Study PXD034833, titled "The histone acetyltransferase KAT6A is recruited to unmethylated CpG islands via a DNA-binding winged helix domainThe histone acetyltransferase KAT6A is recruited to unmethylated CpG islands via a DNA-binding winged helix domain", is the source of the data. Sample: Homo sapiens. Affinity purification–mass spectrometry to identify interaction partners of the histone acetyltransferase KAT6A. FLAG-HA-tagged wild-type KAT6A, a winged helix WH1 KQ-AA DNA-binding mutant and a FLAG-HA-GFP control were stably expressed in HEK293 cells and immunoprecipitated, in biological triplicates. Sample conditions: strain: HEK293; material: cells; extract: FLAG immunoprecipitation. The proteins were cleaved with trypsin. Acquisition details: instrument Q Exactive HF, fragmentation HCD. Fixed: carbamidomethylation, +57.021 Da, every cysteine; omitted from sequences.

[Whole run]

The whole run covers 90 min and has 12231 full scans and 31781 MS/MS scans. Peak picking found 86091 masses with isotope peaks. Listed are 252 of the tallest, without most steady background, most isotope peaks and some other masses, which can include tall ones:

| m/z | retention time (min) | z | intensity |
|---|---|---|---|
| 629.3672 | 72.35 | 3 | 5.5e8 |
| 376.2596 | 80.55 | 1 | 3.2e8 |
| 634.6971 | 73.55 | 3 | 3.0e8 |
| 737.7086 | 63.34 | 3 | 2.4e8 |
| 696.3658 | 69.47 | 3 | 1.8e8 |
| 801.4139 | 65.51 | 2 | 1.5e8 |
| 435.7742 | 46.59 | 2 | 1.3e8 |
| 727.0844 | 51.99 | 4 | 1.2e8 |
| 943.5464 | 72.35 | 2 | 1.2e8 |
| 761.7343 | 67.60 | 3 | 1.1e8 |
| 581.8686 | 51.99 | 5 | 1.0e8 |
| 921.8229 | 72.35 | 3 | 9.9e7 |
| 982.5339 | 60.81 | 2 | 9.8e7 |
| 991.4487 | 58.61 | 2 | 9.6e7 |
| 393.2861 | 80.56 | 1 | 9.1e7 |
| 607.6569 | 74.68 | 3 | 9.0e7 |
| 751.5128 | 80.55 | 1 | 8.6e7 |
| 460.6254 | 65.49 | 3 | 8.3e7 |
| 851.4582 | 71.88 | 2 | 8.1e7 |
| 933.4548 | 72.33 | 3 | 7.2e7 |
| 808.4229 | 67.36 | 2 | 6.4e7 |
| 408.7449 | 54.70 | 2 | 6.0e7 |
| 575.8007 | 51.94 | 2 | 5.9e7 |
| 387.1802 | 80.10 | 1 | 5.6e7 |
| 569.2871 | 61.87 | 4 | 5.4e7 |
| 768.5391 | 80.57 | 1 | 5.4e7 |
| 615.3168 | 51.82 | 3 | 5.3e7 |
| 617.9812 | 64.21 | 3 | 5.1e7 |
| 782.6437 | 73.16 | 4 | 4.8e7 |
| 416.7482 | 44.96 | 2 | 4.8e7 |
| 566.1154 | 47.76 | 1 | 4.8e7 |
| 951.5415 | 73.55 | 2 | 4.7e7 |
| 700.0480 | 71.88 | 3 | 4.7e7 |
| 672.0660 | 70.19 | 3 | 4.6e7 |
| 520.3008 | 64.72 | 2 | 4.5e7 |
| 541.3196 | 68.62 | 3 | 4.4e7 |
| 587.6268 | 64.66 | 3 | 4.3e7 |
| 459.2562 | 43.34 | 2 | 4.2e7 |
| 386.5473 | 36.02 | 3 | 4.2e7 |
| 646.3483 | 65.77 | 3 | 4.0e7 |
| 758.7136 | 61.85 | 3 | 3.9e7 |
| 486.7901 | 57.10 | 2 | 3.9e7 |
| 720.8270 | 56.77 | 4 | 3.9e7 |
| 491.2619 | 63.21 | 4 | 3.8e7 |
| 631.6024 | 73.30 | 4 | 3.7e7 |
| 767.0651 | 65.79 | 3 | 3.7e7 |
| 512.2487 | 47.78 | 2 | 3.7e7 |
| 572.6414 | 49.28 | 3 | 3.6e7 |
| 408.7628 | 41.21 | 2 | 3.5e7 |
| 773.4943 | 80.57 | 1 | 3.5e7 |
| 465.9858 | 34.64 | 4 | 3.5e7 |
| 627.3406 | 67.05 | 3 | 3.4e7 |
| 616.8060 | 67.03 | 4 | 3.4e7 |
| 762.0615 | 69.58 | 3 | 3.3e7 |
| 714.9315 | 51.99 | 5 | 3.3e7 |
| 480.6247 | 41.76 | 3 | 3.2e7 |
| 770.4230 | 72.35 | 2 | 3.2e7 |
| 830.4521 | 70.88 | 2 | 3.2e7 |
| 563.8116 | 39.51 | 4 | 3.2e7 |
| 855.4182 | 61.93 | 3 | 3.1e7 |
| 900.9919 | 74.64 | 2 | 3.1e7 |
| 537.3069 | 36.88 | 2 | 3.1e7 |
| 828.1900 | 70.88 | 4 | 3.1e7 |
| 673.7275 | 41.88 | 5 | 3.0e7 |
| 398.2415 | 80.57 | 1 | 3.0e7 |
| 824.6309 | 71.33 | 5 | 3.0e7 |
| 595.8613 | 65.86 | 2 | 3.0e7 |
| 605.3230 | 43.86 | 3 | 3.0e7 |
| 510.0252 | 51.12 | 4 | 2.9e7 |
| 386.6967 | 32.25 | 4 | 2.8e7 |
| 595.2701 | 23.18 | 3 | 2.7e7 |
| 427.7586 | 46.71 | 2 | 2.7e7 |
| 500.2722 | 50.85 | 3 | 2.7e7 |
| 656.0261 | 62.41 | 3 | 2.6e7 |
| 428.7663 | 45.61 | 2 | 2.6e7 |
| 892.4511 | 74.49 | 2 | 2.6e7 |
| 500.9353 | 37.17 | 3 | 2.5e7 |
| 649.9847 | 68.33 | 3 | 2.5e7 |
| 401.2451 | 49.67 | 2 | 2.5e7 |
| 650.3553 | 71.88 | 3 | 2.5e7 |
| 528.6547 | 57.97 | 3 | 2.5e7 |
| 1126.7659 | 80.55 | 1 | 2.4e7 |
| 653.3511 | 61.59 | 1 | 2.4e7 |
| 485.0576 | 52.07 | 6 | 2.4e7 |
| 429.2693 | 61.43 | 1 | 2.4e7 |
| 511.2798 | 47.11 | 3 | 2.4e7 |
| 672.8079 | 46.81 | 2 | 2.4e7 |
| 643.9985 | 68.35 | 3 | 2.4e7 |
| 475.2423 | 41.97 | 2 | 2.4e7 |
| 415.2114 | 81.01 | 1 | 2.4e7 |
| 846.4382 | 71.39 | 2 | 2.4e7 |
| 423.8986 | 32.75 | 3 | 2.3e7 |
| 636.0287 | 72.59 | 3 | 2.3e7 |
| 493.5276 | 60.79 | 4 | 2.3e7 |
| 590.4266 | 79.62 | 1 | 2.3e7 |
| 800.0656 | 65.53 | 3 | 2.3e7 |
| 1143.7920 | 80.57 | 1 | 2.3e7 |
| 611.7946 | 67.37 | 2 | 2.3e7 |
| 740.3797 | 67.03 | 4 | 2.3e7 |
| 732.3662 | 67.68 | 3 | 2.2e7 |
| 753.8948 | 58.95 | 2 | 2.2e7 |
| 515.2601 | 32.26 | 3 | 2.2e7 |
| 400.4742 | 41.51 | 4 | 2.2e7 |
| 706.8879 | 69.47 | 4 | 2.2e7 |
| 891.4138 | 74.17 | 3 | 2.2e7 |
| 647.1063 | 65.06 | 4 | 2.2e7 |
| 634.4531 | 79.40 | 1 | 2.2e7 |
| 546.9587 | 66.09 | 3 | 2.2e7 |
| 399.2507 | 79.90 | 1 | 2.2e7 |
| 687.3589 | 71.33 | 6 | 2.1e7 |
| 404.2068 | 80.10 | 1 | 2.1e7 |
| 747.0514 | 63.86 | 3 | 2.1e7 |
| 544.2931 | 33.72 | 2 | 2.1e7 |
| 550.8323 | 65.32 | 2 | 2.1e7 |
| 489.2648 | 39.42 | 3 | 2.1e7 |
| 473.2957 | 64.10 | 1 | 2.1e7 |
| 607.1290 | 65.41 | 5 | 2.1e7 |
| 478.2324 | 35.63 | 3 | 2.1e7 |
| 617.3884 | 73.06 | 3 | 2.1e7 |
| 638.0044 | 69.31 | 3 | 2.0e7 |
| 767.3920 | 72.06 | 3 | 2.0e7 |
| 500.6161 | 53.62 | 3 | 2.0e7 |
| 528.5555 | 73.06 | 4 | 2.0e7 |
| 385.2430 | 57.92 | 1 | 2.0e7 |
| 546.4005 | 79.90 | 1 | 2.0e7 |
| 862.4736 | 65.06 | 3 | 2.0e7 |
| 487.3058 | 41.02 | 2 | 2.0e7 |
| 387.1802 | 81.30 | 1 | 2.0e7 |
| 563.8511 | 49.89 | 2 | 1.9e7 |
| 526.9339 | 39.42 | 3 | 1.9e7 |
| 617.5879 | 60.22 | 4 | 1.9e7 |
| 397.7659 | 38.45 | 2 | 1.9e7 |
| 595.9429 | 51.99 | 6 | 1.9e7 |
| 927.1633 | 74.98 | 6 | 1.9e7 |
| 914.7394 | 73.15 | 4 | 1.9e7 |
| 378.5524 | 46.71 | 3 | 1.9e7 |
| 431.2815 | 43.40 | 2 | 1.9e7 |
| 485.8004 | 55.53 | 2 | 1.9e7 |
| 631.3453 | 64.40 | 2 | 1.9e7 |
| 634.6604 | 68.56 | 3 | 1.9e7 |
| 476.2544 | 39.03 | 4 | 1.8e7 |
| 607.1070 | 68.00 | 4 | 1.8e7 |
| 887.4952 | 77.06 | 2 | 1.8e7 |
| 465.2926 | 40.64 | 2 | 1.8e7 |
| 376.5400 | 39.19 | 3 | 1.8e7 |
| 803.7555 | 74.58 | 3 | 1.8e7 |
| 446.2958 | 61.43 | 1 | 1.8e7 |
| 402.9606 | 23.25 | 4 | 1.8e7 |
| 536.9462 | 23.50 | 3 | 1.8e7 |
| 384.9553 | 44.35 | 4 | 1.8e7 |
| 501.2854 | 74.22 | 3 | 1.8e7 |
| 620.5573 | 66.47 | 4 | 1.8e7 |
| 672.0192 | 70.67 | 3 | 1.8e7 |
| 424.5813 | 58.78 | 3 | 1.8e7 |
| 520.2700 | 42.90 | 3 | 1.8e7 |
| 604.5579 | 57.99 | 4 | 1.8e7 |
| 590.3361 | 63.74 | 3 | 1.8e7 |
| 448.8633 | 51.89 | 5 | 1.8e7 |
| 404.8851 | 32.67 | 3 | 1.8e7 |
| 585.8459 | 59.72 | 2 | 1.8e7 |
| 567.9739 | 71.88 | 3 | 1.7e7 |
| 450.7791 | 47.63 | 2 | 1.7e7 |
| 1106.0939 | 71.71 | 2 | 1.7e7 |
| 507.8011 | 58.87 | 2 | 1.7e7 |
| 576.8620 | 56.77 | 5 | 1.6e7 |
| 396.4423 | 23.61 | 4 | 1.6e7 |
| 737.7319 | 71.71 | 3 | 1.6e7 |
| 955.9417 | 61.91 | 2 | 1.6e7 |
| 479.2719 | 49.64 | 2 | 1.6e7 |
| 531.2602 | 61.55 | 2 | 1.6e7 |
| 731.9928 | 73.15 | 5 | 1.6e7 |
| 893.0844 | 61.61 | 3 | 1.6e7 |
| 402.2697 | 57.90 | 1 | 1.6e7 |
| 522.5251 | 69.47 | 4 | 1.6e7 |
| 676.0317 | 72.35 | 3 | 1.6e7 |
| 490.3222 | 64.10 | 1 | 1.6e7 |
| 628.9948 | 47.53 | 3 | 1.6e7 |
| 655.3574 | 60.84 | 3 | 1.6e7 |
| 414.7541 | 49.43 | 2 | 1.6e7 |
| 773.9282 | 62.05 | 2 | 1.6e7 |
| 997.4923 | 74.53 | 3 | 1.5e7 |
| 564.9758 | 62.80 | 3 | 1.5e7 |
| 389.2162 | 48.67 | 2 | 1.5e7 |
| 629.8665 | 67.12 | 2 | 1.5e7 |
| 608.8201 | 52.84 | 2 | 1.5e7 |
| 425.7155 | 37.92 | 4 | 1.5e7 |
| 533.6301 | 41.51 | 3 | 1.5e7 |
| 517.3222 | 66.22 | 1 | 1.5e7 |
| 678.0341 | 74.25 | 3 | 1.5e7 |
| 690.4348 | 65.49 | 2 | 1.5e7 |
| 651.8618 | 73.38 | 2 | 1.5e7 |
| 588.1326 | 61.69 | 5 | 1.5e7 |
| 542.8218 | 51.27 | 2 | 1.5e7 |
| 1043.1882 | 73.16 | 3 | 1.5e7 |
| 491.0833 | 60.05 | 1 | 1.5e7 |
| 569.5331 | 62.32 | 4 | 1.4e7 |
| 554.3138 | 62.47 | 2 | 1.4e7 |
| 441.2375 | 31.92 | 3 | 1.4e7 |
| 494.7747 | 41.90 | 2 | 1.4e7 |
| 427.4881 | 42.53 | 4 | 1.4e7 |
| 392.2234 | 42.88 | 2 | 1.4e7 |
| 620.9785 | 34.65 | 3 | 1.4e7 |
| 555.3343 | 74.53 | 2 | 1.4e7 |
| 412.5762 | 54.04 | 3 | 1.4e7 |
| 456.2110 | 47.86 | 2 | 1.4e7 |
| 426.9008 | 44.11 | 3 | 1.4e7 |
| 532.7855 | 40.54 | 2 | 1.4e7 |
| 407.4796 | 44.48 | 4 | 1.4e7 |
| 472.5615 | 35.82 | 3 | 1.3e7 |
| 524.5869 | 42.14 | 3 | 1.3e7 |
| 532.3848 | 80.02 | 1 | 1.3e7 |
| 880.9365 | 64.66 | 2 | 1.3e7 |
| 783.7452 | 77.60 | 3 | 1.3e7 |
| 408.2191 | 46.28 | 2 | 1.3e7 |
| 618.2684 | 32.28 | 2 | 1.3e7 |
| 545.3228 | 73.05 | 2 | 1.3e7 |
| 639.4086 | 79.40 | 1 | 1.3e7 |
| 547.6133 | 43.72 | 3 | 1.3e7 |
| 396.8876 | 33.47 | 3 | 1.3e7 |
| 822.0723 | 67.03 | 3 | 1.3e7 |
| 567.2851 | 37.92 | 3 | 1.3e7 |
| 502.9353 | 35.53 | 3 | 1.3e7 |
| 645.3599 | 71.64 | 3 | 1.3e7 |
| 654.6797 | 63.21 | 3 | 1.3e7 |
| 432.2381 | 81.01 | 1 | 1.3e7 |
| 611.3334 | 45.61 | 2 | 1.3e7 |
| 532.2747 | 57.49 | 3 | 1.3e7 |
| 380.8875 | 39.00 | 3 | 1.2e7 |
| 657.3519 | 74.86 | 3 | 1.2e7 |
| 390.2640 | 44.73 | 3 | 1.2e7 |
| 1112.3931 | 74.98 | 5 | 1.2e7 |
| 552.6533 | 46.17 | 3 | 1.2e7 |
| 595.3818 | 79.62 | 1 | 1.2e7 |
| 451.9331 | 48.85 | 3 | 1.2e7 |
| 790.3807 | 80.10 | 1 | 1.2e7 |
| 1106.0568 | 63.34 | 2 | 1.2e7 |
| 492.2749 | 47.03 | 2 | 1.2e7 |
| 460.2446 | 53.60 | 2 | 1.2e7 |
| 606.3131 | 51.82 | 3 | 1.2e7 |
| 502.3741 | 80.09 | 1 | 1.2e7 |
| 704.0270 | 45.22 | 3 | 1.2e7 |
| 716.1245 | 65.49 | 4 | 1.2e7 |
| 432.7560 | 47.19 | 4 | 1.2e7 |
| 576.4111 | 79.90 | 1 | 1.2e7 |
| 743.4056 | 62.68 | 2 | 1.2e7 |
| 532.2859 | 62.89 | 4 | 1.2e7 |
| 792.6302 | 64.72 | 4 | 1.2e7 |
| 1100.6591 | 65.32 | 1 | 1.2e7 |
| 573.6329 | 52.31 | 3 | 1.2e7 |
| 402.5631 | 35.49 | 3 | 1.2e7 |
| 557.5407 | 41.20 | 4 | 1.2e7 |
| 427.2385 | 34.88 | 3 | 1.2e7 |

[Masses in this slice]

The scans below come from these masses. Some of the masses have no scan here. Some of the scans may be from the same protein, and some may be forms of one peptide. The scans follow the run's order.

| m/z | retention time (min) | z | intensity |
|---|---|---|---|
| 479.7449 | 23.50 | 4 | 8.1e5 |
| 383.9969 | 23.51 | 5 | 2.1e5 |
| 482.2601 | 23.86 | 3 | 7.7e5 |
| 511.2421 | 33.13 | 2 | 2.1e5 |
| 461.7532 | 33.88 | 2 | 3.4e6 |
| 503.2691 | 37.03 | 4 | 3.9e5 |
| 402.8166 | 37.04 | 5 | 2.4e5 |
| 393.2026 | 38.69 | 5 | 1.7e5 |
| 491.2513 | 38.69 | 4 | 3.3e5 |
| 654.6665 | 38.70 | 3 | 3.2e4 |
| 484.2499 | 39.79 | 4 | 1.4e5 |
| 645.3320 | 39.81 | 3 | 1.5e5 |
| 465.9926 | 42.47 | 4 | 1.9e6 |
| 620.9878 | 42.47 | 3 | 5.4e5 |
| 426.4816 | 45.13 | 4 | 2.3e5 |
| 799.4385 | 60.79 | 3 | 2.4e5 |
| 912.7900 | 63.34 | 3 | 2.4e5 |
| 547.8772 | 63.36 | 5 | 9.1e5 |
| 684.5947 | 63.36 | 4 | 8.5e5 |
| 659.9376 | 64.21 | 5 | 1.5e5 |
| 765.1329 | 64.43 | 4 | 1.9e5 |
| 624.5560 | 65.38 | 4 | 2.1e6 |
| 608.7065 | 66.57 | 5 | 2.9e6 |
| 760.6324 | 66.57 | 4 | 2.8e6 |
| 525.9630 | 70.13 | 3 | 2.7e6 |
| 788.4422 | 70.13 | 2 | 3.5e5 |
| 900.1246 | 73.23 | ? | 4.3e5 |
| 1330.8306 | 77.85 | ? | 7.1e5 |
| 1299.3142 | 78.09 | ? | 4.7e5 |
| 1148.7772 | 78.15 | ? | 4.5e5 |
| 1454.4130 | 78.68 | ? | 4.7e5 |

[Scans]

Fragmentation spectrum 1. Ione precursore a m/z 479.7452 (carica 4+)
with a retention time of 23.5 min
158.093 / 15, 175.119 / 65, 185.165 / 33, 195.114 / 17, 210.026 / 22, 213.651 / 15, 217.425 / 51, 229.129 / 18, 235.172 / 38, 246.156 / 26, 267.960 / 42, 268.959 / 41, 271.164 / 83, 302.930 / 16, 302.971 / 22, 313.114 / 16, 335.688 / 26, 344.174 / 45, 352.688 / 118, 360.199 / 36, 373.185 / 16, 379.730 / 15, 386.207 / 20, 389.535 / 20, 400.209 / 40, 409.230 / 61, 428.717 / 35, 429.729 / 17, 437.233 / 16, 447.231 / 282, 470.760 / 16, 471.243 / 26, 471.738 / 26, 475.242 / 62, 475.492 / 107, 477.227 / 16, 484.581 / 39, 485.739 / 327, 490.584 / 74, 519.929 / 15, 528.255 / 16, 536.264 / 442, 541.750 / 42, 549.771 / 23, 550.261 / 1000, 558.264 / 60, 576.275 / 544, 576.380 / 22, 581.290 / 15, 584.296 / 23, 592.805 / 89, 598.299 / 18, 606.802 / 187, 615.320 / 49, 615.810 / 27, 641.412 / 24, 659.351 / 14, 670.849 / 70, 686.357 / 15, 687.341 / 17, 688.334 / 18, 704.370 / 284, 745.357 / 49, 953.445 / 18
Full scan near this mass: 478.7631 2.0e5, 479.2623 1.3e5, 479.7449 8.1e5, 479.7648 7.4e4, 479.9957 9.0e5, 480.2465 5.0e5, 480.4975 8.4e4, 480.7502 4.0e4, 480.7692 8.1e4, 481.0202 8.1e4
Best match: IRRDEEGNEIKESNAR - confident, 99%
Source protein: RNA polymerase-associated protein LEO1 (LEO1, Q8WVC0)
Ions assigned: 175.119 is y1 | 246.156 is y2 | 360.199 is y3 | 447.231 is y4 | 576.275 is y5 | 704.370 is y6 | 352.688 is y6 2+ | 409.230 is y7 2+ | 688.334 is y12 2+ | 213.651 is b3 2+ | 271.164 is b4 2+ | 335.688 is b5 2+ | 400.209 is b6 2+ | 428.717 is b7 2+ | 485.739 is b8 2+ | 550.261 is b9 2+ | 606.802 is b10 2+ | 670.849 is b11 2+ | 490.584 is b12 3+ | 581.290 is b15 3+ | 158.093 is y1-NH3 | 229.129 is y2-NH3 | 558.264 is y5-H2O | 686.357 is y6-H2O | 687.341 is y6-NH3 | 344.174 is y6-NH3 2+ | 953.445 is b8-NH3 | 477.227 is b8-NH3 2+ | 541.750 is b9-NH3 2+ | 475.242 is precursor-H2O 4+ | 475.492 is precursor-NH3 4+

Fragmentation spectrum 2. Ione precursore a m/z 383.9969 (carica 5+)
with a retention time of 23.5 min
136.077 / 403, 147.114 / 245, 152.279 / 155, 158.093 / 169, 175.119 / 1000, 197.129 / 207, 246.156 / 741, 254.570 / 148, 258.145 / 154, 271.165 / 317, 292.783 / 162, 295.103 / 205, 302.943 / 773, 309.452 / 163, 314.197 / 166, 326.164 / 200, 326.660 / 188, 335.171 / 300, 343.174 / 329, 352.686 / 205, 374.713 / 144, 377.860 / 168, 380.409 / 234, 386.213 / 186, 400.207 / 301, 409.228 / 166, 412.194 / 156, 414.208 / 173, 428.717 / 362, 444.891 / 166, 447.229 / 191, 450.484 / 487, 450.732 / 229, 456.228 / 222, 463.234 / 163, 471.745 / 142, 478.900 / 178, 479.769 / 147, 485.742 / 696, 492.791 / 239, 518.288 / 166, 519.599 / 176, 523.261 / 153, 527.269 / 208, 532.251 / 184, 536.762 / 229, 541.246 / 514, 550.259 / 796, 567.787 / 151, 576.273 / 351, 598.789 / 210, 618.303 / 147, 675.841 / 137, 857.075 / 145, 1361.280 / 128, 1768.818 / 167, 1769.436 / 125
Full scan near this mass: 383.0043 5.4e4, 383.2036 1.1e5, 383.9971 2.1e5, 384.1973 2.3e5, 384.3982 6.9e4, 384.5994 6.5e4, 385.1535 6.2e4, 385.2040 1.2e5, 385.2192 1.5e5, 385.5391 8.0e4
Same neutral mass as scan 1, in a different charge state and at about the same time. Recurring here: scan 1's b8 2+, b9 2+, y1, y2, y4, y5, y6 2+ and y7 2+.
Best match: IRRDEEGNEIKESNAR - confident, 99%
Source protein: RNA polymerase-associated protein LEO1 (LEO1, Q8WVC0)
Ions assigned: 175.119 is y1 | 246.156 is y2 | 447.229 is y4 | 576.273 is y5 | 352.686 is y6 2+ | 409.228 is y7 2+ | 271.165 is b4 2+ | 400.207 is b6 2+ | 428.717 is b7 2+ | 485.742 is b8 2+ | 550.259 is b9 2+ | 519.599 is b13 3+ | 158.093 is y1-NH3 | 343.174 is y3-NH3 | 541.246 is b9-H2O 2+ | 258.145 is internal-KE

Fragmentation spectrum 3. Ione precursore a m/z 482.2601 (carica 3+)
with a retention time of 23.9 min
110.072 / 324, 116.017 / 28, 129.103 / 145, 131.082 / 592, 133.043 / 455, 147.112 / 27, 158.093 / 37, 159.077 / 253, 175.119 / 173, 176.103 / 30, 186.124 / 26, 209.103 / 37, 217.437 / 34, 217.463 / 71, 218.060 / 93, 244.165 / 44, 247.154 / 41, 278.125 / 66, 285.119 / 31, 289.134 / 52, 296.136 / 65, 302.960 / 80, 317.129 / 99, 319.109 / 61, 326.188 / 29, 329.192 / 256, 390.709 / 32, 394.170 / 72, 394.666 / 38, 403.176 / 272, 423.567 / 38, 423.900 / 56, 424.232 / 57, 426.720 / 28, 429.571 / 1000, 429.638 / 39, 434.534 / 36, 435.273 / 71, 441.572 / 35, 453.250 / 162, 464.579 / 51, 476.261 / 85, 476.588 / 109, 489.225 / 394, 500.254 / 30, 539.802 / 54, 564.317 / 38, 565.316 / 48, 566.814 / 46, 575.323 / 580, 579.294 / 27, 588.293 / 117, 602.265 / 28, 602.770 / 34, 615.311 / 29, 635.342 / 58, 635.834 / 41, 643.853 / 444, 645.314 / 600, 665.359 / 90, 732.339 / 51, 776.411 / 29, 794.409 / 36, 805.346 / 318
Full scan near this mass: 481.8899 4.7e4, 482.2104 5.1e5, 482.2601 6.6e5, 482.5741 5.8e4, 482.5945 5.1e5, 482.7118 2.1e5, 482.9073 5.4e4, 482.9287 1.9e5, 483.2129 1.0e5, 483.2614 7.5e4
Best match: SAHARKETEFLR - confident, 99%
Source protein: Serine/threonine-protein kinase 38 (STK38, Q15208)
Ions assigned: 175.119 is y1 | 435.273 is y3 | 564.317 is y4 | 665.359 is y5 | 794.409 is y6 | 539.802 is y8 2+ | 575.323 is y9 2+ | 643.853 is y10 2+ | 429.571 is y10 3+ | 453.250 is y11 3+ | 159.077 is b2 | 296.136 is b3 | 326.188 is b6 2+ | 390.709 is b7 2+ | 579.294 is b10 2+ | 635.834 is b11 2+ | 158.093 is y1-NH3 | 566.814 is y9-NH3 2+ | 635.342 is y10-NH3 2+ | 278.125 is b3-H2O | 131.082 is a2 | 476.261 is precursor-H2O 3+ | 476.588 is precursor-NH3 3+ | 110.072 is Imm-H
Probably co-isolated: SACGVCPGR, charge 2, m/z 482.21; its peaks: 319.109 is b3 | 329.192 is y3 | 489.225 is y4 | 588.293 is y5 | 645.314 is y6 | 805.346 is y7

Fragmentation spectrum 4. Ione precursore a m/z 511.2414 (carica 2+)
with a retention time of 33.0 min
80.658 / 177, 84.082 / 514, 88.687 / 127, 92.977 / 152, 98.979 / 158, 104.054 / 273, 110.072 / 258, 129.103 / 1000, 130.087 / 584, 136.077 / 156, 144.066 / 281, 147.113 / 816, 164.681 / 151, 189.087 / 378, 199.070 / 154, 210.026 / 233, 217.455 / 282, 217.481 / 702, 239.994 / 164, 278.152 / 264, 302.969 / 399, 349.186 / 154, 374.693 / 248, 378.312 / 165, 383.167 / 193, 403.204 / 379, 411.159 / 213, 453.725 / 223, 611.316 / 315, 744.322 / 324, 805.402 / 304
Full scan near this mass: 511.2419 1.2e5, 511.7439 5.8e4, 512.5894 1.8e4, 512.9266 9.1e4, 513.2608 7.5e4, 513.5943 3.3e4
Best match: DTGHVYAMK - confident, 99%
Source protein: Serine/threonine-protein kinase 38 (STK38, Q15208)
Ions assigned: 147.113 is y1 | 278.152 is y2 | 349.186 is y3 | 611.316 is y5 | 374.693 is y6 2+ | 805.402 is y7 | 403.204 is y7 2+ | 453.725 is y8 2+ | 411.159 is b4 | 744.322 is b7 | 129.103 is y1-H2O | 130.087 is y1-NH3 | 199.070 is b2-H2O | 189.087 is a2 | 383.167 is a4 | 104.054 is Imm-M | 110.072 is Imm-H | 136.077 is Imm-Y

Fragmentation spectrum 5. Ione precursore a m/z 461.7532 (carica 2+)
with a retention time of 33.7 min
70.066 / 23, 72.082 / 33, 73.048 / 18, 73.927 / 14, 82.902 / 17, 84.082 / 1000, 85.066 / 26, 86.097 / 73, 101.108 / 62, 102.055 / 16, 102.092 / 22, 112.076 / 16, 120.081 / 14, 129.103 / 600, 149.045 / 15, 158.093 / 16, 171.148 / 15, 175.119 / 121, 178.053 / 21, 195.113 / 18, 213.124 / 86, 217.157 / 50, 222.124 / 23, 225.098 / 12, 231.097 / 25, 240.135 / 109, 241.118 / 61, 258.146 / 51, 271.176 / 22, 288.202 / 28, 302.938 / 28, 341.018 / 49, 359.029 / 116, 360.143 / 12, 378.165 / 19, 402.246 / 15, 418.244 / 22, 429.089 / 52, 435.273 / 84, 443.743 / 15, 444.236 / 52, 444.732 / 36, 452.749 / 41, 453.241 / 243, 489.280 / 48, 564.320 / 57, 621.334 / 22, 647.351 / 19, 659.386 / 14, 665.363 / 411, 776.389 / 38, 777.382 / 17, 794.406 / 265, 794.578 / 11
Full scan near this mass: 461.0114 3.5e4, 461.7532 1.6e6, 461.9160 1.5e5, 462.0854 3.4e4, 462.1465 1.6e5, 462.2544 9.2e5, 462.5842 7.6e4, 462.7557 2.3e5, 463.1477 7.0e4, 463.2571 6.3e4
Relative to scan 3, the neutral mass is about 522.27 Da lighter. Recurring here: scan 3's y1, y3, y4, y5 and y6.
Best match: KETEFLR - confident, 99%
Source protein: Serine/threonine-protein kinase 38 (STK38, Q15208) (or a close relative)
Ions assigned: 175.119 is y1 | 288.202 is y2 | 435.273 is y3 | 564.320 is y4 | 665.363 is y5 | 794.406 is y6 | 258.146 is b2 | 158.093 is y1-NH3 | 271.176 is y2-NH3 | 418.244 is y3-NH3 | 647.351 is y5-H2O | 776.389 is y6-H2O | 777.382 is y6-NH3 | 240.135 is b2-H2O | 241.118 is b2-NH3 | 101.108 is a1 | 452.749 is precursor-H2O 2+ | 453.241 is precursor-NH3 2+ | 231.097 is internal-ET | 360.143 is internal-ETE | 378.165 is internal-TEF | 84.082 is Imm-K-NH3 | 86.097 is Imm-L/I | 102.055 is Imm-E | 120.081 is Imm-F

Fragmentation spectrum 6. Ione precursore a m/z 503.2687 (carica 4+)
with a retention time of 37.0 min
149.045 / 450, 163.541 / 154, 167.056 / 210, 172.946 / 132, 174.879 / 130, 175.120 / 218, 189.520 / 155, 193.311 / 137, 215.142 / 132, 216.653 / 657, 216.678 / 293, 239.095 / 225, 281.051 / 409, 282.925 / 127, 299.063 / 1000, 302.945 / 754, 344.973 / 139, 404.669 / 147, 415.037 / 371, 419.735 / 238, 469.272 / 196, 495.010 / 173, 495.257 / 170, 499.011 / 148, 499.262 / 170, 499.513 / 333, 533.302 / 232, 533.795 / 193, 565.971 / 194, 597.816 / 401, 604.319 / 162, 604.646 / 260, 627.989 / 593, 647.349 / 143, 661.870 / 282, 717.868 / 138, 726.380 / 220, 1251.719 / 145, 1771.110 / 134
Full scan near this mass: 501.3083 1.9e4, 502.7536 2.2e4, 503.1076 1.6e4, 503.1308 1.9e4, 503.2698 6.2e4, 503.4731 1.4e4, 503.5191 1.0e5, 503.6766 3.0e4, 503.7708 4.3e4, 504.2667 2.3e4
Best match: KADMLEKEQVGHIRAER - confident, 99%
Source protein: Serine/threonine-protein kinase 38 (STK38, Q15208)
Ions assigned: 175.120 is y1 | 419.735 is y7 2+ | 469.272 is y8 2+ | 533.302 is y9 2+ | 597.816 is y10 2+ | 661.870 is y11 2+ | 726.380 is y12 2+ | 565.971 is y14 3+ | 604.319 is y15 3+ | 627.989 is y16 3+ | 717.868 is y12-NH3 2+ | 499.011 is precursor-NH3 4+ | 499.262 is precursor-NH3 4+ 13C | 499.513 is precursor-NH3 4+ 13C2

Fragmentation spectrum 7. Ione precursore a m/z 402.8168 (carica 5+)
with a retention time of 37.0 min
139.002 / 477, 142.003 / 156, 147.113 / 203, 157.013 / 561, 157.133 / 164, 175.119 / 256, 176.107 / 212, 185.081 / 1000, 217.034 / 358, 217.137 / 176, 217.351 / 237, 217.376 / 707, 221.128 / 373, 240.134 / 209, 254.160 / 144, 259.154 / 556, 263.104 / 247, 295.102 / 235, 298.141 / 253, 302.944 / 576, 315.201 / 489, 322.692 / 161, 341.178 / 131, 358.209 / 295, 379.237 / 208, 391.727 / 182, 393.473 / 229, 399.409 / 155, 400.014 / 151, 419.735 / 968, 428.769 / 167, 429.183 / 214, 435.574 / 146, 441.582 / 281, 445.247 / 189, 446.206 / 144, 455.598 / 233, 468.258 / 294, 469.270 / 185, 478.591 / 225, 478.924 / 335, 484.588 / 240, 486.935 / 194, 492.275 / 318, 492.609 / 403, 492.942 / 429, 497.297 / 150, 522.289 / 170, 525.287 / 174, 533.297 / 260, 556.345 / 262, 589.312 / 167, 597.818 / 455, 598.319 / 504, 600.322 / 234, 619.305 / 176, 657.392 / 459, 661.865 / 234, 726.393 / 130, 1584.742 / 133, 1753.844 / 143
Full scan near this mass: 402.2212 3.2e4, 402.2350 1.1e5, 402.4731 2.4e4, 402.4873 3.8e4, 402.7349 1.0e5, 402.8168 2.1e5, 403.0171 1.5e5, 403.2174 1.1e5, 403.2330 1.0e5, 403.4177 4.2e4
Same neutral mass as scan 6, at another charge and at about the same time. Recurring here: scan 6's y1, y7 2+, y8 2+, y9 2+, y10 2+, y11 2+ and y12 2+.
Best match: KADMLEKEQVGHIRAER - confident, 99%
Source protein: Serine/threonine-protein kinase 38 (STK38, Q15208)
Ions assigned: 175.119 is y1 | 322.692 is y5 2+ | 419.735 is y7 2+ | 469.270 is y8 2+ | 533.297 is y9 2+ | 597.818 is y10 2+ | 661.865 is y11 2+ | 441.582 is y11 3+ | 726.393 is y12 2+ | 484.588 is y12 3+ | 522.289 is y13 3+ | 446.206 is b4 | 589.312 is y10-NH3 2+ | 298.141 is b3-NH3 | 429.183 is b4-NH3 | 399.409 is precursor-NH3 5+ | 598.319 is y10 2+ 13C

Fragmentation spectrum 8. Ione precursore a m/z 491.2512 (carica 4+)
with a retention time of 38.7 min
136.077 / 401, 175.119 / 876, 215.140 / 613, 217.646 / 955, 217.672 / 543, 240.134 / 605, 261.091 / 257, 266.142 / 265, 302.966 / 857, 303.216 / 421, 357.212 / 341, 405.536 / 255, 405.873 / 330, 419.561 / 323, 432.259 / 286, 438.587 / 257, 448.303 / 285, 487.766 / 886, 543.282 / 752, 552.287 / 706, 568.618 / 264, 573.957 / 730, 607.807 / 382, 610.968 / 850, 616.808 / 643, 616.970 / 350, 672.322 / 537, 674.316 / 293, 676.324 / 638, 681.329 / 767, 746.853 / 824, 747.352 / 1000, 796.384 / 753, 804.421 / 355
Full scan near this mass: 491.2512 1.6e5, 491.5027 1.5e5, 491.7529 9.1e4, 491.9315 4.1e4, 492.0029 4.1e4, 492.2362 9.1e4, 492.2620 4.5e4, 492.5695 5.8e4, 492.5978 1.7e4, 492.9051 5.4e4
Best match: LEKVMEEEGLKDEEKR - confident, 99%
Source protein: Serine/threonine-protein kinase 38 (STK38, Q15208)
Ions assigned: 175.119 is y1 | 303.216 is y2 | 432.259 is y3 | 676.324 is y5 | 804.421 is y6 | 487.766 is y8 2+ | 552.287 is y9 2+ | 616.808 is y10 2+ | 681.329 is y11 2+ | 746.853 is y12 2+ | 796.384 is y13 2+ | 573.957 is y14 3+ | 616.970 is y15 3+ | 607.807 is y10-H2O 2+ | 672.322 is y11-H2O 2+ | 215.140 is a2 | 261.091 is internal-ME | 357.212 is internal-EKV | 747.352 is y12 2+ 13C

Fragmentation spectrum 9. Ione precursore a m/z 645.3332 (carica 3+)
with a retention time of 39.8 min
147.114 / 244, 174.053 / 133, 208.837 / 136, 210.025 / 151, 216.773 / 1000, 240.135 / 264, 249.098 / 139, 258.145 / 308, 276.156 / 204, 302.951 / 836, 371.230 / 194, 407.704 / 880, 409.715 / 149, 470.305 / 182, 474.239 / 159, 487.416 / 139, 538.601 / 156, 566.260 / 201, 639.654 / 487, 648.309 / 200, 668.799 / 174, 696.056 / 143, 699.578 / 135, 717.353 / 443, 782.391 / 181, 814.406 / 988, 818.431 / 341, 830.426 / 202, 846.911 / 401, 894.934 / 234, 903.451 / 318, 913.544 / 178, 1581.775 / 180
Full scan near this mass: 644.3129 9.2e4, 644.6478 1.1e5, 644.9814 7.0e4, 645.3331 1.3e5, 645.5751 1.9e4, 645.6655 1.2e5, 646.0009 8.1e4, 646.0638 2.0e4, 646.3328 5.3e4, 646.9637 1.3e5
Best match: KLEKVMEEEGLKDEEK - confident, 99%
Source protein: Serine/threonine-protein kinase 38 (STK38, Q15208)
Ions assigned: 147.114 is y1 | 276.156 is y2 | 818.431 is y7 | 409.715 is y7 2+ | 474.239 is y8 2+ | 668.799 is y11 2+ | 782.391 is y13 2+ | 846.911 is y14 2+ | 903.451 is y15 2+ | 371.230 is b3 | 258.145 is y2-H2O | 894.934 is y15-NH3 2+ | 639.654 is precursor-NH3 3+

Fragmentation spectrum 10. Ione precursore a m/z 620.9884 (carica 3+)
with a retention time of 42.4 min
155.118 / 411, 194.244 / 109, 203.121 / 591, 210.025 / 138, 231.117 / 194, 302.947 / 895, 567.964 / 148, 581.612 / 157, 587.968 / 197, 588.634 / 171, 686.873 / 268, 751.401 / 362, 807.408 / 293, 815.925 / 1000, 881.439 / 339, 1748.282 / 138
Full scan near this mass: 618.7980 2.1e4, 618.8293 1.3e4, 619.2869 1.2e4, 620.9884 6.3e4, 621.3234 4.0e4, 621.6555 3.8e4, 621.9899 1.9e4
Best match: VMEEEGLKDEEKRLR - fairly confident, 90%
Source protein: Serine/threonine-protein kinase 38 (STK38, Q15208)
Ions assigned: 686.873 is y11 2+ | 751.401 is y12 2+ | 815.925 is y13 2+ | 881.439 is y14 2+ | 587.968 is y14 3+ | 231.117 is b2 | 807.408 is y13-NH3 2+ | 203.121 is a2

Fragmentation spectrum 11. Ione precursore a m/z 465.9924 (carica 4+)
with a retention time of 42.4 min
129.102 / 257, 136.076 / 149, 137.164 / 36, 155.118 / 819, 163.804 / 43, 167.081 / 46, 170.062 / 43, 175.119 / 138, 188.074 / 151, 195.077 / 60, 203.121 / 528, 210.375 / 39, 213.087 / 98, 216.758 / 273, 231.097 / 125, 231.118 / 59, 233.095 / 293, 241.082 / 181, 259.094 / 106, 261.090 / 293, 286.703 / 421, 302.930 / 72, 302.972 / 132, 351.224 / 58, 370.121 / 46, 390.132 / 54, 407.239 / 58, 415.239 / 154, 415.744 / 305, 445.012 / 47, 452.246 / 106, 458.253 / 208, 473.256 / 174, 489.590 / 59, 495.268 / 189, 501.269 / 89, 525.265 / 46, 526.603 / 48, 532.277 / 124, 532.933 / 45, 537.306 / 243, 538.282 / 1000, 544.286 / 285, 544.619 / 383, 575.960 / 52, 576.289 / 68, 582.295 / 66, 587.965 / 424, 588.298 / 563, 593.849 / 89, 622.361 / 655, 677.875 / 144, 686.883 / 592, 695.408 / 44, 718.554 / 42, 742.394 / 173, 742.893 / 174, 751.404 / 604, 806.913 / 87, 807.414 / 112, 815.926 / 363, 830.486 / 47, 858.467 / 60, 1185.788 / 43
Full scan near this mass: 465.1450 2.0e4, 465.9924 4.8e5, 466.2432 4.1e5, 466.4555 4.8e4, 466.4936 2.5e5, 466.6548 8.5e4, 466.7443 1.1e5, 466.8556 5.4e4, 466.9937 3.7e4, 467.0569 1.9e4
The same neutral mass as scan 10, at another charge and at about the same time. The peaks in common include scan 10's b2, y11 2+, y12 2+, y13 2+ and y14 3+.
Best match: VMEEEGLKDEEKRLR - confident, 99%
Source protein: Serine/threonine-protein kinase 38 (STK38, Q15208)
Ions assigned: 175.119 is y1 | 286.703 is y4 2+ | 351.224 is y5 2+ | 830.486 is y6 | 415.744 is y6 2+ | 473.256 is y7 2+ | 537.306 is y8 2+ | 593.849 is y9 2+ | 622.361 is y10 2+ | 415.239 is y10 3+ | 686.883 is y11 2+ | 458.253 is y11 3+ | 751.404 is y12 2+ | 501.269 is y12 3+ | 815.926 is y13 2+ | 544.286 is y13 3+ | 587.965 is y14 3+ | 231.118 is b2 | 525.265 is b13 3+ | 407.239 is y6-NH3 2+ | 677.875 is y11-H2O 2+ | 742.394 is y12-H2O 2+ | 742.893 is y12-NH3 2+ | 806.913 is y13-H2O 2+ | 807.414 is y13-NH3 2+ | 203.121 is a2 | 231.097 is internal-EE-CO | 233.095 is internal-ME-CO | 241.082 is internal-EE-H2O | 259.094 is internal-EE | 261.090 is internal-ME | 390.132 is internal-MEE | 544.619 is y13 3+ 13C | 588.298 is y14 3+ 13C

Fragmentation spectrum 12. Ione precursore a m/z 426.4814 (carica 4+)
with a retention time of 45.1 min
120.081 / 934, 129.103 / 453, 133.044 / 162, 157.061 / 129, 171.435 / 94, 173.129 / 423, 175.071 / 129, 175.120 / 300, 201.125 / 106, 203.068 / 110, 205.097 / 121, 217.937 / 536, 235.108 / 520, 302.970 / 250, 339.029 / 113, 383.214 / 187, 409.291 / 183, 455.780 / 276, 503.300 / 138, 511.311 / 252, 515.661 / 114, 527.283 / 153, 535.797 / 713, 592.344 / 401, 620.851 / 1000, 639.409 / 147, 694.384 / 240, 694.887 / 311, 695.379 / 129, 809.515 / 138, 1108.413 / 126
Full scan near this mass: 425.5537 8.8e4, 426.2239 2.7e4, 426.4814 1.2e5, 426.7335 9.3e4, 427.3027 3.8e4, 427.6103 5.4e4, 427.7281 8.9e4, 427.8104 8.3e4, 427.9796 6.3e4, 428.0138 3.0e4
Best match: LSDFGLCTGLKKAHR - confident, 99%
Source protein: Serine/threonine-protein kinase 38 (STK38, Q15208) (or a close relative)
Ions assigned: 175.120 is y1 | 383.214 is y3 | 511.311 is y4 | 639.409 is y5 | 809.515 is y7 | 455.780 is y8 2+ | 535.797 is y9 2+ | 592.344 is y10 2+ | 620.851 is y11 2+ | 694.384 is y12 2+ | 201.125 is b2 | 527.283 is y9-NH3 2+ | 173.129 is a2 | 175.071 is internal-SD-CO | 203.068 is internal-SD | 205.097 is internal-FG | 120.081 is Imm-F | 133.044 is Imm-C(cam) | 694.887 is y12 2+ 13C

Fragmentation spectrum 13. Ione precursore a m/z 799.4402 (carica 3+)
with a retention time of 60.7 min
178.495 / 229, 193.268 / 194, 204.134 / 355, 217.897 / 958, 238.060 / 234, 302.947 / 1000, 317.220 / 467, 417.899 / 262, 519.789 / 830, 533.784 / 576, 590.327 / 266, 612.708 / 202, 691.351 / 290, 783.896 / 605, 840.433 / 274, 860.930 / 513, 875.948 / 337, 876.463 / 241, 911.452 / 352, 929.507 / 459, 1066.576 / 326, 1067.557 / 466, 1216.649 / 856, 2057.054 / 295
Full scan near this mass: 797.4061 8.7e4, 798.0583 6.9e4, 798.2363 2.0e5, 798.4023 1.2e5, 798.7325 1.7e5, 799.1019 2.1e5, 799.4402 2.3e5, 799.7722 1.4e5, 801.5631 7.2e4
Best match: ILSDRVASSHISDANLANTIIGK via the M+1 peak - fairly confident, 90%
Source protein: Spindlin-2A (SPIN2A, Q99865) (or a close relative)
Ions assigned: 204.134 is y2 | 317.220 is y3 | 1216.649 is y12 | 929.507 is b9 | 1066.576 is b10 | 533.784 is b10 2+ | 590.327 is b11 2+ | 691.351 is b13 2+ | 783.896 is b15 2+ | 840.433 is b16 2+ | 875.948 is b17 2+

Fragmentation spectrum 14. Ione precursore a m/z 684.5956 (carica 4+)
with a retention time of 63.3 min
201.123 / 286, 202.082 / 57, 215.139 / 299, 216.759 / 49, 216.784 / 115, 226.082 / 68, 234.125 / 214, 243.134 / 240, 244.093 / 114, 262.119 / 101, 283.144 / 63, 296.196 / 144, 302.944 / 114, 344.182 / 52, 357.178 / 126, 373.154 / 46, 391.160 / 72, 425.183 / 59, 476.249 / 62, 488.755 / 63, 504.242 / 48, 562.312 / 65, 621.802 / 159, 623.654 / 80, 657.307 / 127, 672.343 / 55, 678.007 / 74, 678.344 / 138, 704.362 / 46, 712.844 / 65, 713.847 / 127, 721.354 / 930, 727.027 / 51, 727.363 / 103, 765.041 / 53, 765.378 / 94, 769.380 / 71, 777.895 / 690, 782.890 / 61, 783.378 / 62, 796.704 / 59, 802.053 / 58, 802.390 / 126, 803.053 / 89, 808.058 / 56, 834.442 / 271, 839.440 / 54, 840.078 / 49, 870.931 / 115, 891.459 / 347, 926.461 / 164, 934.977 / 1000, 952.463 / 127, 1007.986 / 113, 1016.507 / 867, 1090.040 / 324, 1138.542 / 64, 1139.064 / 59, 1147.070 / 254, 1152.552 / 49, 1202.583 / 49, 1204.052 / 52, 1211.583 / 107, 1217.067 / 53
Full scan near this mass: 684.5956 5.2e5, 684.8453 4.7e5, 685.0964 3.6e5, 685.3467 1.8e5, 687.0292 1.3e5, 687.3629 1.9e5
Best match: VTLENFYSNLIAQHEEREMRQK - confident, 99%
Source protein: Serine/threonine-protein kinase 38 (STK38, Q15208)
Ions assigned: 562.312 is y4 | 488.755 is y7 2+ | 621.802 is y9 2+ | 721.354 is y11 2+ | 777.895 is y12 2+ | 834.442 is y13 2+ | 891.459 is y14 2+ | 934.977 is y15 2+ | 623.654 is y15 3+ | 1016.507 is y16 2+ | 678.007 is y16 3+ | 1090.040 is y17 2+ | 727.027 is y17 3+ | 1147.070 is y18 2+ | 765.041 is y18 3+ | 1211.583 is y19 2+ | 808.058 is y19 3+ | 201.123 is b2 | 704.362 is b6 | 712.844 is y11-NH3 2+ | 769.380 is y12-NH3 2+ | 926.461 is y15-NH3 2+ | 1007.986 is y16-NH3 2+ | 1138.542 is y18-NH3 2+ | 1202.583 is y19-H2O 2+ | 296.196 is b3-H2O | 202.082 is internal-SN | 215.139 is internal-TL | 226.082 is internal-EN-H2O | 234.125 is internal-NF-CO | 243.134 is internal-LE | 244.093 is internal-EN | 262.119 is internal-NF | 344.182 is internal-TLE | 357.178 is internal-LEN | 373.154 is internal-ENF-H2O | 391.160 is internal-ENF | 425.183 is internal-NFY | 504.242 is internal-LENF | 678.344 is y16 3+ 13C | 727.363 is y17 3+ 13C | 765.378 is y18 3+ 13C

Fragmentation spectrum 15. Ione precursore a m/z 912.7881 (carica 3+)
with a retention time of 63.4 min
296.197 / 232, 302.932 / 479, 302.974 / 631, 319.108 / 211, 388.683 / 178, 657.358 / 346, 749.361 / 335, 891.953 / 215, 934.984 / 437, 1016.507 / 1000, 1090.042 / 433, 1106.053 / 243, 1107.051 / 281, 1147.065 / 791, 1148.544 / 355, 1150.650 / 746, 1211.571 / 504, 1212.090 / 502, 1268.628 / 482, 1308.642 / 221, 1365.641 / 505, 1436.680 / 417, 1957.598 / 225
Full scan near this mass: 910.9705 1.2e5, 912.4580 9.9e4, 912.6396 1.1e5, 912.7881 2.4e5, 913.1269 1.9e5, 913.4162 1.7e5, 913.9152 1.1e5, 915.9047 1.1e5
Best match: VTLENFYSNLIAQHEEREMRQK via the M+1 peak - tentative, 45%; alternatively VTLEN[Deamidated]FYSNLIAQHEEREMRQK - doubtful, 15%
Source protein: Serine/threonine-protein kinase 38 (STK38, Q15208), if the peptide is right
Ions assigned (first sequence): 934.984 is y15 2+ | 1016.507 is y16 2+ | 1090.042 is y17 2+ | 1147.065 is y18 2+ | 296.197 is b3-H2O

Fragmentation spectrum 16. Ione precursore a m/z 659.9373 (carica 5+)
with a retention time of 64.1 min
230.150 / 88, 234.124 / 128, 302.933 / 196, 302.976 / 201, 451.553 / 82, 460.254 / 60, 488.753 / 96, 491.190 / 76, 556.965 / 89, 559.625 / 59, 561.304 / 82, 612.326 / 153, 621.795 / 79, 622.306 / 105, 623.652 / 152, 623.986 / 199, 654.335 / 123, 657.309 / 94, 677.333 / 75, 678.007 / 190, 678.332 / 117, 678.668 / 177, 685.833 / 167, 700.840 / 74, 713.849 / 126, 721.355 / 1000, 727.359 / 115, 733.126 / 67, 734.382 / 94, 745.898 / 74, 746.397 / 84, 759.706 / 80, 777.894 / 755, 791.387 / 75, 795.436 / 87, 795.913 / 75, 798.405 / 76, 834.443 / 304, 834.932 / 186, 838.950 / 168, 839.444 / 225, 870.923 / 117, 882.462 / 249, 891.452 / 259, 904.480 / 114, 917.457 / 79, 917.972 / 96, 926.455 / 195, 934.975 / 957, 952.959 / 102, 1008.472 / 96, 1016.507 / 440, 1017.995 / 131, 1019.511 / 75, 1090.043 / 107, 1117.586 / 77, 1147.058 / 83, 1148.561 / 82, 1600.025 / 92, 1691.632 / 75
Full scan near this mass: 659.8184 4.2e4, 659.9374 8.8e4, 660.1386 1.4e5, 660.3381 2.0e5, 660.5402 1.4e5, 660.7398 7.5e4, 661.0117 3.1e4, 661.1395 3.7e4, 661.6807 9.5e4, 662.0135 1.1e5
Against scan 14, this peptide measures about 560.30 Da heavier. Shared peaks include that scan's y13 2+, y14 2+, y15 2+, y15 3+, y16 2+, y16 3+, y17 2+ and y18 2+.
Best match: VTMTKVTLENFYSNLIAQHEEREMRQK - fairly confident, 90%
Source protein: Serine/threonine-protein kinase 38 (STK38, Q15208)
Ions assigned: 488.753 is y7 2+ | 621.795 is y9 2+ | 685.833 is y10 2+ | 721.355 is y11 2+ | 777.894 is y12 2+ | 834.443 is y13 2+ | 891.452 is y14 2+ | 934.975 is y15 2+ | 623.652 is y15 3+ | 1016.507 is y16 2+ | 678.007 is y16 3+ | 1090.043 is y17 2+ | 1147.058 is y18 2+ | 561.304 is b5 | 1117.586 is b10 | 882.462 is y14-H2O 2+ | 926.455 is y15-NH3 2+ | 230.150 is internal-TK | 623.986 is y15 3+ 13C

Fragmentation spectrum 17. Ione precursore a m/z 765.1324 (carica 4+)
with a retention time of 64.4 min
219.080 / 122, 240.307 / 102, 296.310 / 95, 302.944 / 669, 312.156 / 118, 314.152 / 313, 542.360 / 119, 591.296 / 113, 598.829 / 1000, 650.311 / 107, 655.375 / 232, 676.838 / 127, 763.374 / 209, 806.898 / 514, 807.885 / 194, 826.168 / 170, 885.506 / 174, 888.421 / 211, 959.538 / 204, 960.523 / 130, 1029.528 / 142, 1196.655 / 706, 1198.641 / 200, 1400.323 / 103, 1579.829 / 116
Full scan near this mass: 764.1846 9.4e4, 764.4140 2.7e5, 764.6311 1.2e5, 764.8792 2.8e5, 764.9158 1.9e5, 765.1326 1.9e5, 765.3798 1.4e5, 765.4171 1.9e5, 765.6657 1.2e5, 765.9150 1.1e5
Best match: VTM[Oxidation]TKVTLENFYSNLIAQHEEREMR via the M+2 peak - tentative, 60%
Source protein: Serine/threonine-protein kinase 38 (STK38, Q15208), if the peptide is right
Ions assigned: 591.296 is y4 | 763.374 is y12 2+ | 806.898 is y13 2+ | 888.421 is y14 2+

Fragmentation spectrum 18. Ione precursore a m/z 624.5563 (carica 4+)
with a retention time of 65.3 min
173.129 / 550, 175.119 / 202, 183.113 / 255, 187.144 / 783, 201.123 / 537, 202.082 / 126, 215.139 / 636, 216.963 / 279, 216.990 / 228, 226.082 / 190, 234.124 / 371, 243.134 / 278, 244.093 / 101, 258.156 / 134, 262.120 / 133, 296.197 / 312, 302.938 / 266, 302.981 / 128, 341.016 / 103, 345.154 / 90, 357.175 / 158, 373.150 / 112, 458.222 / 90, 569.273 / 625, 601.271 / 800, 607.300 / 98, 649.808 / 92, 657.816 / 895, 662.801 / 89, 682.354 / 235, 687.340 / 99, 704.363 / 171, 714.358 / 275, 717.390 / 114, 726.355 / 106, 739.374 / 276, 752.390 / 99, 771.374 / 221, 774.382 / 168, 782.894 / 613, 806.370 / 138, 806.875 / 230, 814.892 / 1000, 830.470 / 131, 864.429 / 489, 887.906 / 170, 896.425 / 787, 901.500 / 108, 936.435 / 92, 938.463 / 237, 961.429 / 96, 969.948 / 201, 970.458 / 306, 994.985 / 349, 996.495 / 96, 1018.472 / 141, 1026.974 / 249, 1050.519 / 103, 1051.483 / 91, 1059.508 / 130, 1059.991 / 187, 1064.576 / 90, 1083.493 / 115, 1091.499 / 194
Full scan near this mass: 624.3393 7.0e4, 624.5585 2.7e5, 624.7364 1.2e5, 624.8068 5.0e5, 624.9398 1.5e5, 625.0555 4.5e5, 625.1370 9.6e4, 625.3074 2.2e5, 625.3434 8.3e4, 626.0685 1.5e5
Against scan 14, this peptide measures about 240.16 Da lighter. Shared peaks include scan 14's b2 and b6. Shifted by that mass, divided by the ion's charge: that scan's y11 2+ to 601.271 (y9 2+ here), y12 2+ to 657.816 (y10 2+ here), y13 2+ to 714.358 (y11 2+ here), y14 2+ to 771.374 (y12 2+ here), y15 2+ to 814.892 (y13 2+ here).
Best match: VTLENFYSNLIAQHEEREM[Oxidation]R - confident, 99%
Source protein: Serine/threonine-protein kinase 38 (STK38, Q15208)
Ions assigned: 175.119 is y1 | 607.300 is y4 | 601.271 is y9 2+ | 657.816 is y10 2+ | 714.358 is y11 2+ | 771.374 is y12 2+ | 814.892 is y13 2+ | 896.425 is y14 2+ | 969.948 is y15 2+ | 1026.974 is y16 2+ | 1091.499 is y17 2+ | 201.123 is b2 | 704.363 is b6 | 258.156 is y2-CH4SO | 569.273 is y9-CH4SO 2+ | 682.354 is y11-CH4SO 2+ | 739.374 is y12-CH4SO 2+ | 782.894 is y13-CH4SO 2+ | 806.370 is y13-NH3 2+ | 864.429 is y14-CH4SO 2+ | 887.906 is y14-NH3 2+ | 994.985 is y16-CH4SO 2+ | 1018.472 is y16-NH3 2+ | 1059.508 is y17-CH4SO 2+ | 183.113 is b2-H2O | 296.197 is b3-H2O | 687.340 is b6-NH3 | 936.435 is b8-H2O | 1051.483 is b9-NH3 | 173.129 is a2 | 187.144 is internal-TL-CO | 202.082 is internal-SN | 215.139 is internal-TL | 226.082 is internal-EN-H2O | 234.124 is internal-NF-CO | 243.134 is internal-LE | 244.093 is internal-EN | 262.120 is internal-NF | 357.175 is internal-LEN | 458.222 is internal-TLEN | 806.875 is y13-NH3 2+ 13C | 970.458 is y15 2+ 13C

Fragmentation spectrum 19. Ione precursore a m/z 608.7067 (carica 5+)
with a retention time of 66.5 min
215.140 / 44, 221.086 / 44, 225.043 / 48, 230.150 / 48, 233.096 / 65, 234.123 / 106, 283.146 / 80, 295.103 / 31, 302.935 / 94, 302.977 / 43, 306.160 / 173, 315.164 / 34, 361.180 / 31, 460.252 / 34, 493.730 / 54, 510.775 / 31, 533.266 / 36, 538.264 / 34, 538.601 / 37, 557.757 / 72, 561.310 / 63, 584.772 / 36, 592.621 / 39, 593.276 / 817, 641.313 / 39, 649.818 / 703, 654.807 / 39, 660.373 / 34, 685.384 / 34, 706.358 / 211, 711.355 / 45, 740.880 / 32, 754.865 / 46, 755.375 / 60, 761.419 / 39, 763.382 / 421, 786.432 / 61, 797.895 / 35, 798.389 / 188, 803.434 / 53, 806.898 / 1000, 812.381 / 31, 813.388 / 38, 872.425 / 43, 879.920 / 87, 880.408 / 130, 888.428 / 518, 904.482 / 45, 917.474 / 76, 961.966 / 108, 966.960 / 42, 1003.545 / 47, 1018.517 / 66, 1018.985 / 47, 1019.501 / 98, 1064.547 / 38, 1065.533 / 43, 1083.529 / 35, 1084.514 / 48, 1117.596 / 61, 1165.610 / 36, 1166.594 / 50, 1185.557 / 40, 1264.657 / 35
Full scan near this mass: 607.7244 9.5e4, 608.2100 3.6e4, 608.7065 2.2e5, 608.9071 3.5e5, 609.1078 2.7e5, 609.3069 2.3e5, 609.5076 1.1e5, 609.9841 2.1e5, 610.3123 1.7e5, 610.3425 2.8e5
Against scan 16, the neutral mass is about 256.15 Da lighter. Recurring here: that scan's b5 and b10. Moved by the same mass, divided by the ion's charge: scan 16's y9 2+ to 493.730 (y7 2+ here), y10 2+ to 557.757 (y8 2+ here), y11 2+ to 593.276 (y9 2+ here), y12 2+ to 649.818 (y10 2+ here), y13 2+ to 706.358 (y11 2+ here).
Best match: VTMTKVTLENFYSNLIAQHEEREMR - confident, 99%
Source protein: Serine/threonine-protein kinase 38 (STK38, Q15208)
Ions assigned: 306.160 is y2 | 493.730 is y7 2+ | 557.757 is y8 2+ | 1185.557 is y9 | 593.276 is y9 2+ | 649.818 is y10 2+ | 706.358 is y11 2+ | 763.382 is y12 2+ | 806.898 is y13 2+ | 538.264 is y13 3+ | 888.428 is y14 2+ | 592.621 is y14 3+ | 961.966 is y15 2+ | 1018.985 is y16 2+ | 561.310 is b5 | 660.373 is b6 | 761.419 is b7 | 1003.545 is b9 | 1117.596 is b10 | 1264.657 is b11 | 584.772 is y9-NH3 2+ | 641.313 is y10-NH3 2+ | 754.865 is y12-NH3 2+ | 797.895 is y13-H2O 2+ | 798.389 is y13-NH3 2+ | 879.920 is y14-NH3 2+ | 1018.517 is b18-H2O 2+ | 215.140 is internal-TL | 230.150 is internal-TK | 233.096 is internal-TM | 315.164 is internal-SNL | 538.601 is y13 3+ 13C

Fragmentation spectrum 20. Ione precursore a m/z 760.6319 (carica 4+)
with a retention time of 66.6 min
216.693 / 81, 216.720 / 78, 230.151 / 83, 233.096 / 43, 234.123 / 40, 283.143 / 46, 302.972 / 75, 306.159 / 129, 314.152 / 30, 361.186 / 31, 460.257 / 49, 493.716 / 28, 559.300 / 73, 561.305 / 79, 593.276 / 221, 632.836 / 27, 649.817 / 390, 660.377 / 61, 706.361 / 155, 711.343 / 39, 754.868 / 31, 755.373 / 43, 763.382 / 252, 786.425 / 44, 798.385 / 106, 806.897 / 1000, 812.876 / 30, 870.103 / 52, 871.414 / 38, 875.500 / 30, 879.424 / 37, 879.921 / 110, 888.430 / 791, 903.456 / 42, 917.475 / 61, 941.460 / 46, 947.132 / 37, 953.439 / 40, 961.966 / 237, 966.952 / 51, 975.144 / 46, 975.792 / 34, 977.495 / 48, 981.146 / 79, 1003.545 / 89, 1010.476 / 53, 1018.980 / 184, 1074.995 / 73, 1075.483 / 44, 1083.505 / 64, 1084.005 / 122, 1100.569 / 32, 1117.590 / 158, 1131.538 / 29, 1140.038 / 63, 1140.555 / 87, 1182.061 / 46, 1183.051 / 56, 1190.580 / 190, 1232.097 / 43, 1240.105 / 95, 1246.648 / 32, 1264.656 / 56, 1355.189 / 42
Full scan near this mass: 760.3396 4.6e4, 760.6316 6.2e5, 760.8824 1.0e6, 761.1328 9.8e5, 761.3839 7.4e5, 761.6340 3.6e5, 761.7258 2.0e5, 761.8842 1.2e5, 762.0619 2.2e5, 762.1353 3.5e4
The same neutral mass as scan 19, at another charge and at about the same time. Shared peaks include scan 19's y9 2+, y10 2+, y11 2+, y12 2+, y13 2+, y14 2+, y15 2+ and y16 2+.
Best match: VTMTKVTLENFYSNLIAQHEEREMR - confident, 99%
Source protein: Serine/threonine-protein kinase 38 (STK38, Q15208)
Ions assigned: 306.159 is y2 | 593.276 is y9 2+ | 649.817 is y10 2+ | 706.361 is y11 2+ | 763.382 is y12 2+ | 806.897 is y13 2+ | 888.430 is y14 2+ | 961.966 is y15 2+ | 1018.980 is y16 2+ | 1083.505 is y17 2+ | 1140.038 is y18 2+ | 1190.580 is y19 2+ | 1240.105 is y20 2+ | 903.456 is y22 3+ | 947.132 is y23 3+ | 561.305 is b5 | 660.377 is b6 | 1003.545 is b9 | 1117.590 is b10 | 559.300 is b10 2+ | 1264.656 is b11 | 632.836 is b11 2+ | 754.868 is y12-NH3 2+ | 798.385 is y13-NH3 2+ | 879.424 is y14-H2O 2+ | 879.921 is y14-NH3 2+ | 953.439 is y15-NH3 2+ | 1010.476 is y16-NH3 2+ | 1074.995 is y17-NH3 2+ | 1131.538 is y18-NH3 2+ | 1182.061 is y19-NH3 2+ | 314.152 is b3-H2O | 1100.569 is b10-NH3 | 1246.648 is b11-H2O | 230.151 is internal-TK | 233.096 is internal-TM | 460.257 is internal-MTKV | 755.373 is y12-NH3 2+ 13C | 1084.005 is y17 2+ 13C

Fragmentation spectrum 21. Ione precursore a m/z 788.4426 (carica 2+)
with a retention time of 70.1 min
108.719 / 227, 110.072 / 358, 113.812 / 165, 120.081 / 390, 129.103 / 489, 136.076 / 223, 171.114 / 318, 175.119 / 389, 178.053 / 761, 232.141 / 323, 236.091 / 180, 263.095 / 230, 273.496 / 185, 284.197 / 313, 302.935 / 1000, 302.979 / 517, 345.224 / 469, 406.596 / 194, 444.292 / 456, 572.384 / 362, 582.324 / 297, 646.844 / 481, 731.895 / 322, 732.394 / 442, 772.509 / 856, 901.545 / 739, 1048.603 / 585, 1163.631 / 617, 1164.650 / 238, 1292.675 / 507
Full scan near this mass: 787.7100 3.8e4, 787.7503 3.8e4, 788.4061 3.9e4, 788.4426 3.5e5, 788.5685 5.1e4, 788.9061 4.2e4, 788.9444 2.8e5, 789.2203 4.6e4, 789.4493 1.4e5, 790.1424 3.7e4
Best match: LGLEDFESLKVIGR - confident, 99%
Source protein: Serine/threonine-protein kinase 38 (STK38, Q15208)
Ions assigned: 175.119 is y1 | 232.141 is y2 | 345.224 is y3 | 444.292 is y4 | 572.384 is y5 | 772.509 is y7 | 901.545 is y8 | 1048.603 is y9 | 1163.631 is y10 | 582.324 is y10 2+ | 1292.675 is y11 | 646.844 is y11 2+ | 731.895 is y13 2+ | 171.114 is b2 | 284.197 is b3 | 120.081 is Imm-F | 732.394 is y13 2+ 13C

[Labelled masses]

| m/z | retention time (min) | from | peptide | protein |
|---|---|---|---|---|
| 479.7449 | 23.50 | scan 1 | IRRDEEGNEIKESNAR | LEO1 |
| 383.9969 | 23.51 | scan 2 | IRRDEEGNEIKESNAR | LEO1 |
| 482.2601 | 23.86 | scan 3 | SAHARKETEFLR | STK38 |
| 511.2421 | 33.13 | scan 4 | DTGHVYAMK | STK38 |
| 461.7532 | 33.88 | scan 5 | KETEFLR | STK38 (or a close relative) |
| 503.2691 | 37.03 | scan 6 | KADMLEKEQVGHIRAER | STK38 |
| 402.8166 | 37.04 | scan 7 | KADMLEKEQVGHIRAER | STK38 |
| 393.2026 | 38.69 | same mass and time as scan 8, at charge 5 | LEKVMEEEGLKDEEKR | STK38 |
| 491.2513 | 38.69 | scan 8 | LEKVMEEEGLKDEEKR | STK38 |
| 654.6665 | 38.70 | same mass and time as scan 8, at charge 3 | LEKVMEEEGLKDEEKR | STK38 |
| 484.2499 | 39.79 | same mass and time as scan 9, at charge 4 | KLEKVMEEEGLKDEEK | STK38 |
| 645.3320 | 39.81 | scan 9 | KLEKVMEEEGLKDEEK | STK38 |
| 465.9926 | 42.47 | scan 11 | VMEEEGLKDEEKRLR | STK38 |
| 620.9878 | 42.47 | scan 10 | VMEEEGLKDEEKRLR | STK38 |
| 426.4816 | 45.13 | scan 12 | LSDFGLCTGLKKAHR | STK38 (or a close relative) |
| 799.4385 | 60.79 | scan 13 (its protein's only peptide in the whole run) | ILSDRVASSHISDANLANTIIGK via the M+1 peak | SPIN2A (or a close relative) (rests on one peptide) |
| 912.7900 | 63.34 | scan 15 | VTLENFYSNLIAQHEEREMRQK via the M+1 peak (only a guess) | STK38, if the peptide is right |
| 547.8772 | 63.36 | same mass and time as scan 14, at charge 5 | VTLENFYSNLIAQHEEREMRQK | STK38 |
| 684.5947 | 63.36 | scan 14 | VTLENFYSNLIAQHEEREMRQK | STK38 |
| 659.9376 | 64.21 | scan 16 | VTMTKVTLENFYSNLIAQHEEREMRQK | STK38 |
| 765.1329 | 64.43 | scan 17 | VTM[Oxidation]TKVTLENFYSNLIAQHEEREMR via the M+2 peak (uncertain) | STK38, if the peptide is right |
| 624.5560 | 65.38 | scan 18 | VTLENFYSNLIAQHEEREM[Oxidation]R | STK38 |
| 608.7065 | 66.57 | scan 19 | VTMTKVTLENFYSNLIAQHEEREMR | STK38 |
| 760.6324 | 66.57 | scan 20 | VTMTKVTLENFYSNLIAQHEEREMR | STK38 |
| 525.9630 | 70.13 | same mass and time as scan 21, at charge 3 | LGLEDFESLKVIGR | STK38 |
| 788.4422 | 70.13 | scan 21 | LGLEDFESLKVIGR | STK38 |
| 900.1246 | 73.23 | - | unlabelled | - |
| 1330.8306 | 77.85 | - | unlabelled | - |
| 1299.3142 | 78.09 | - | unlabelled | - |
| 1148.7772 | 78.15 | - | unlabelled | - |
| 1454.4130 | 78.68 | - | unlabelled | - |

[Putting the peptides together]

- Scans 3, 4, 5, 6, 7, 8, 9, 10, 11, 12, 14, 16, 18, 19, 20 and 21: 13 peptides of Serine/threonine-protein kinase 38 (STK38, Q15208). These scans cover residues 20-65, 67-78, 84-97, 110-118, 122-138 and 228-242 of its 465 residues. 2 of the peptides could also come from a close relative. Scans 15 and 17 may belong here too.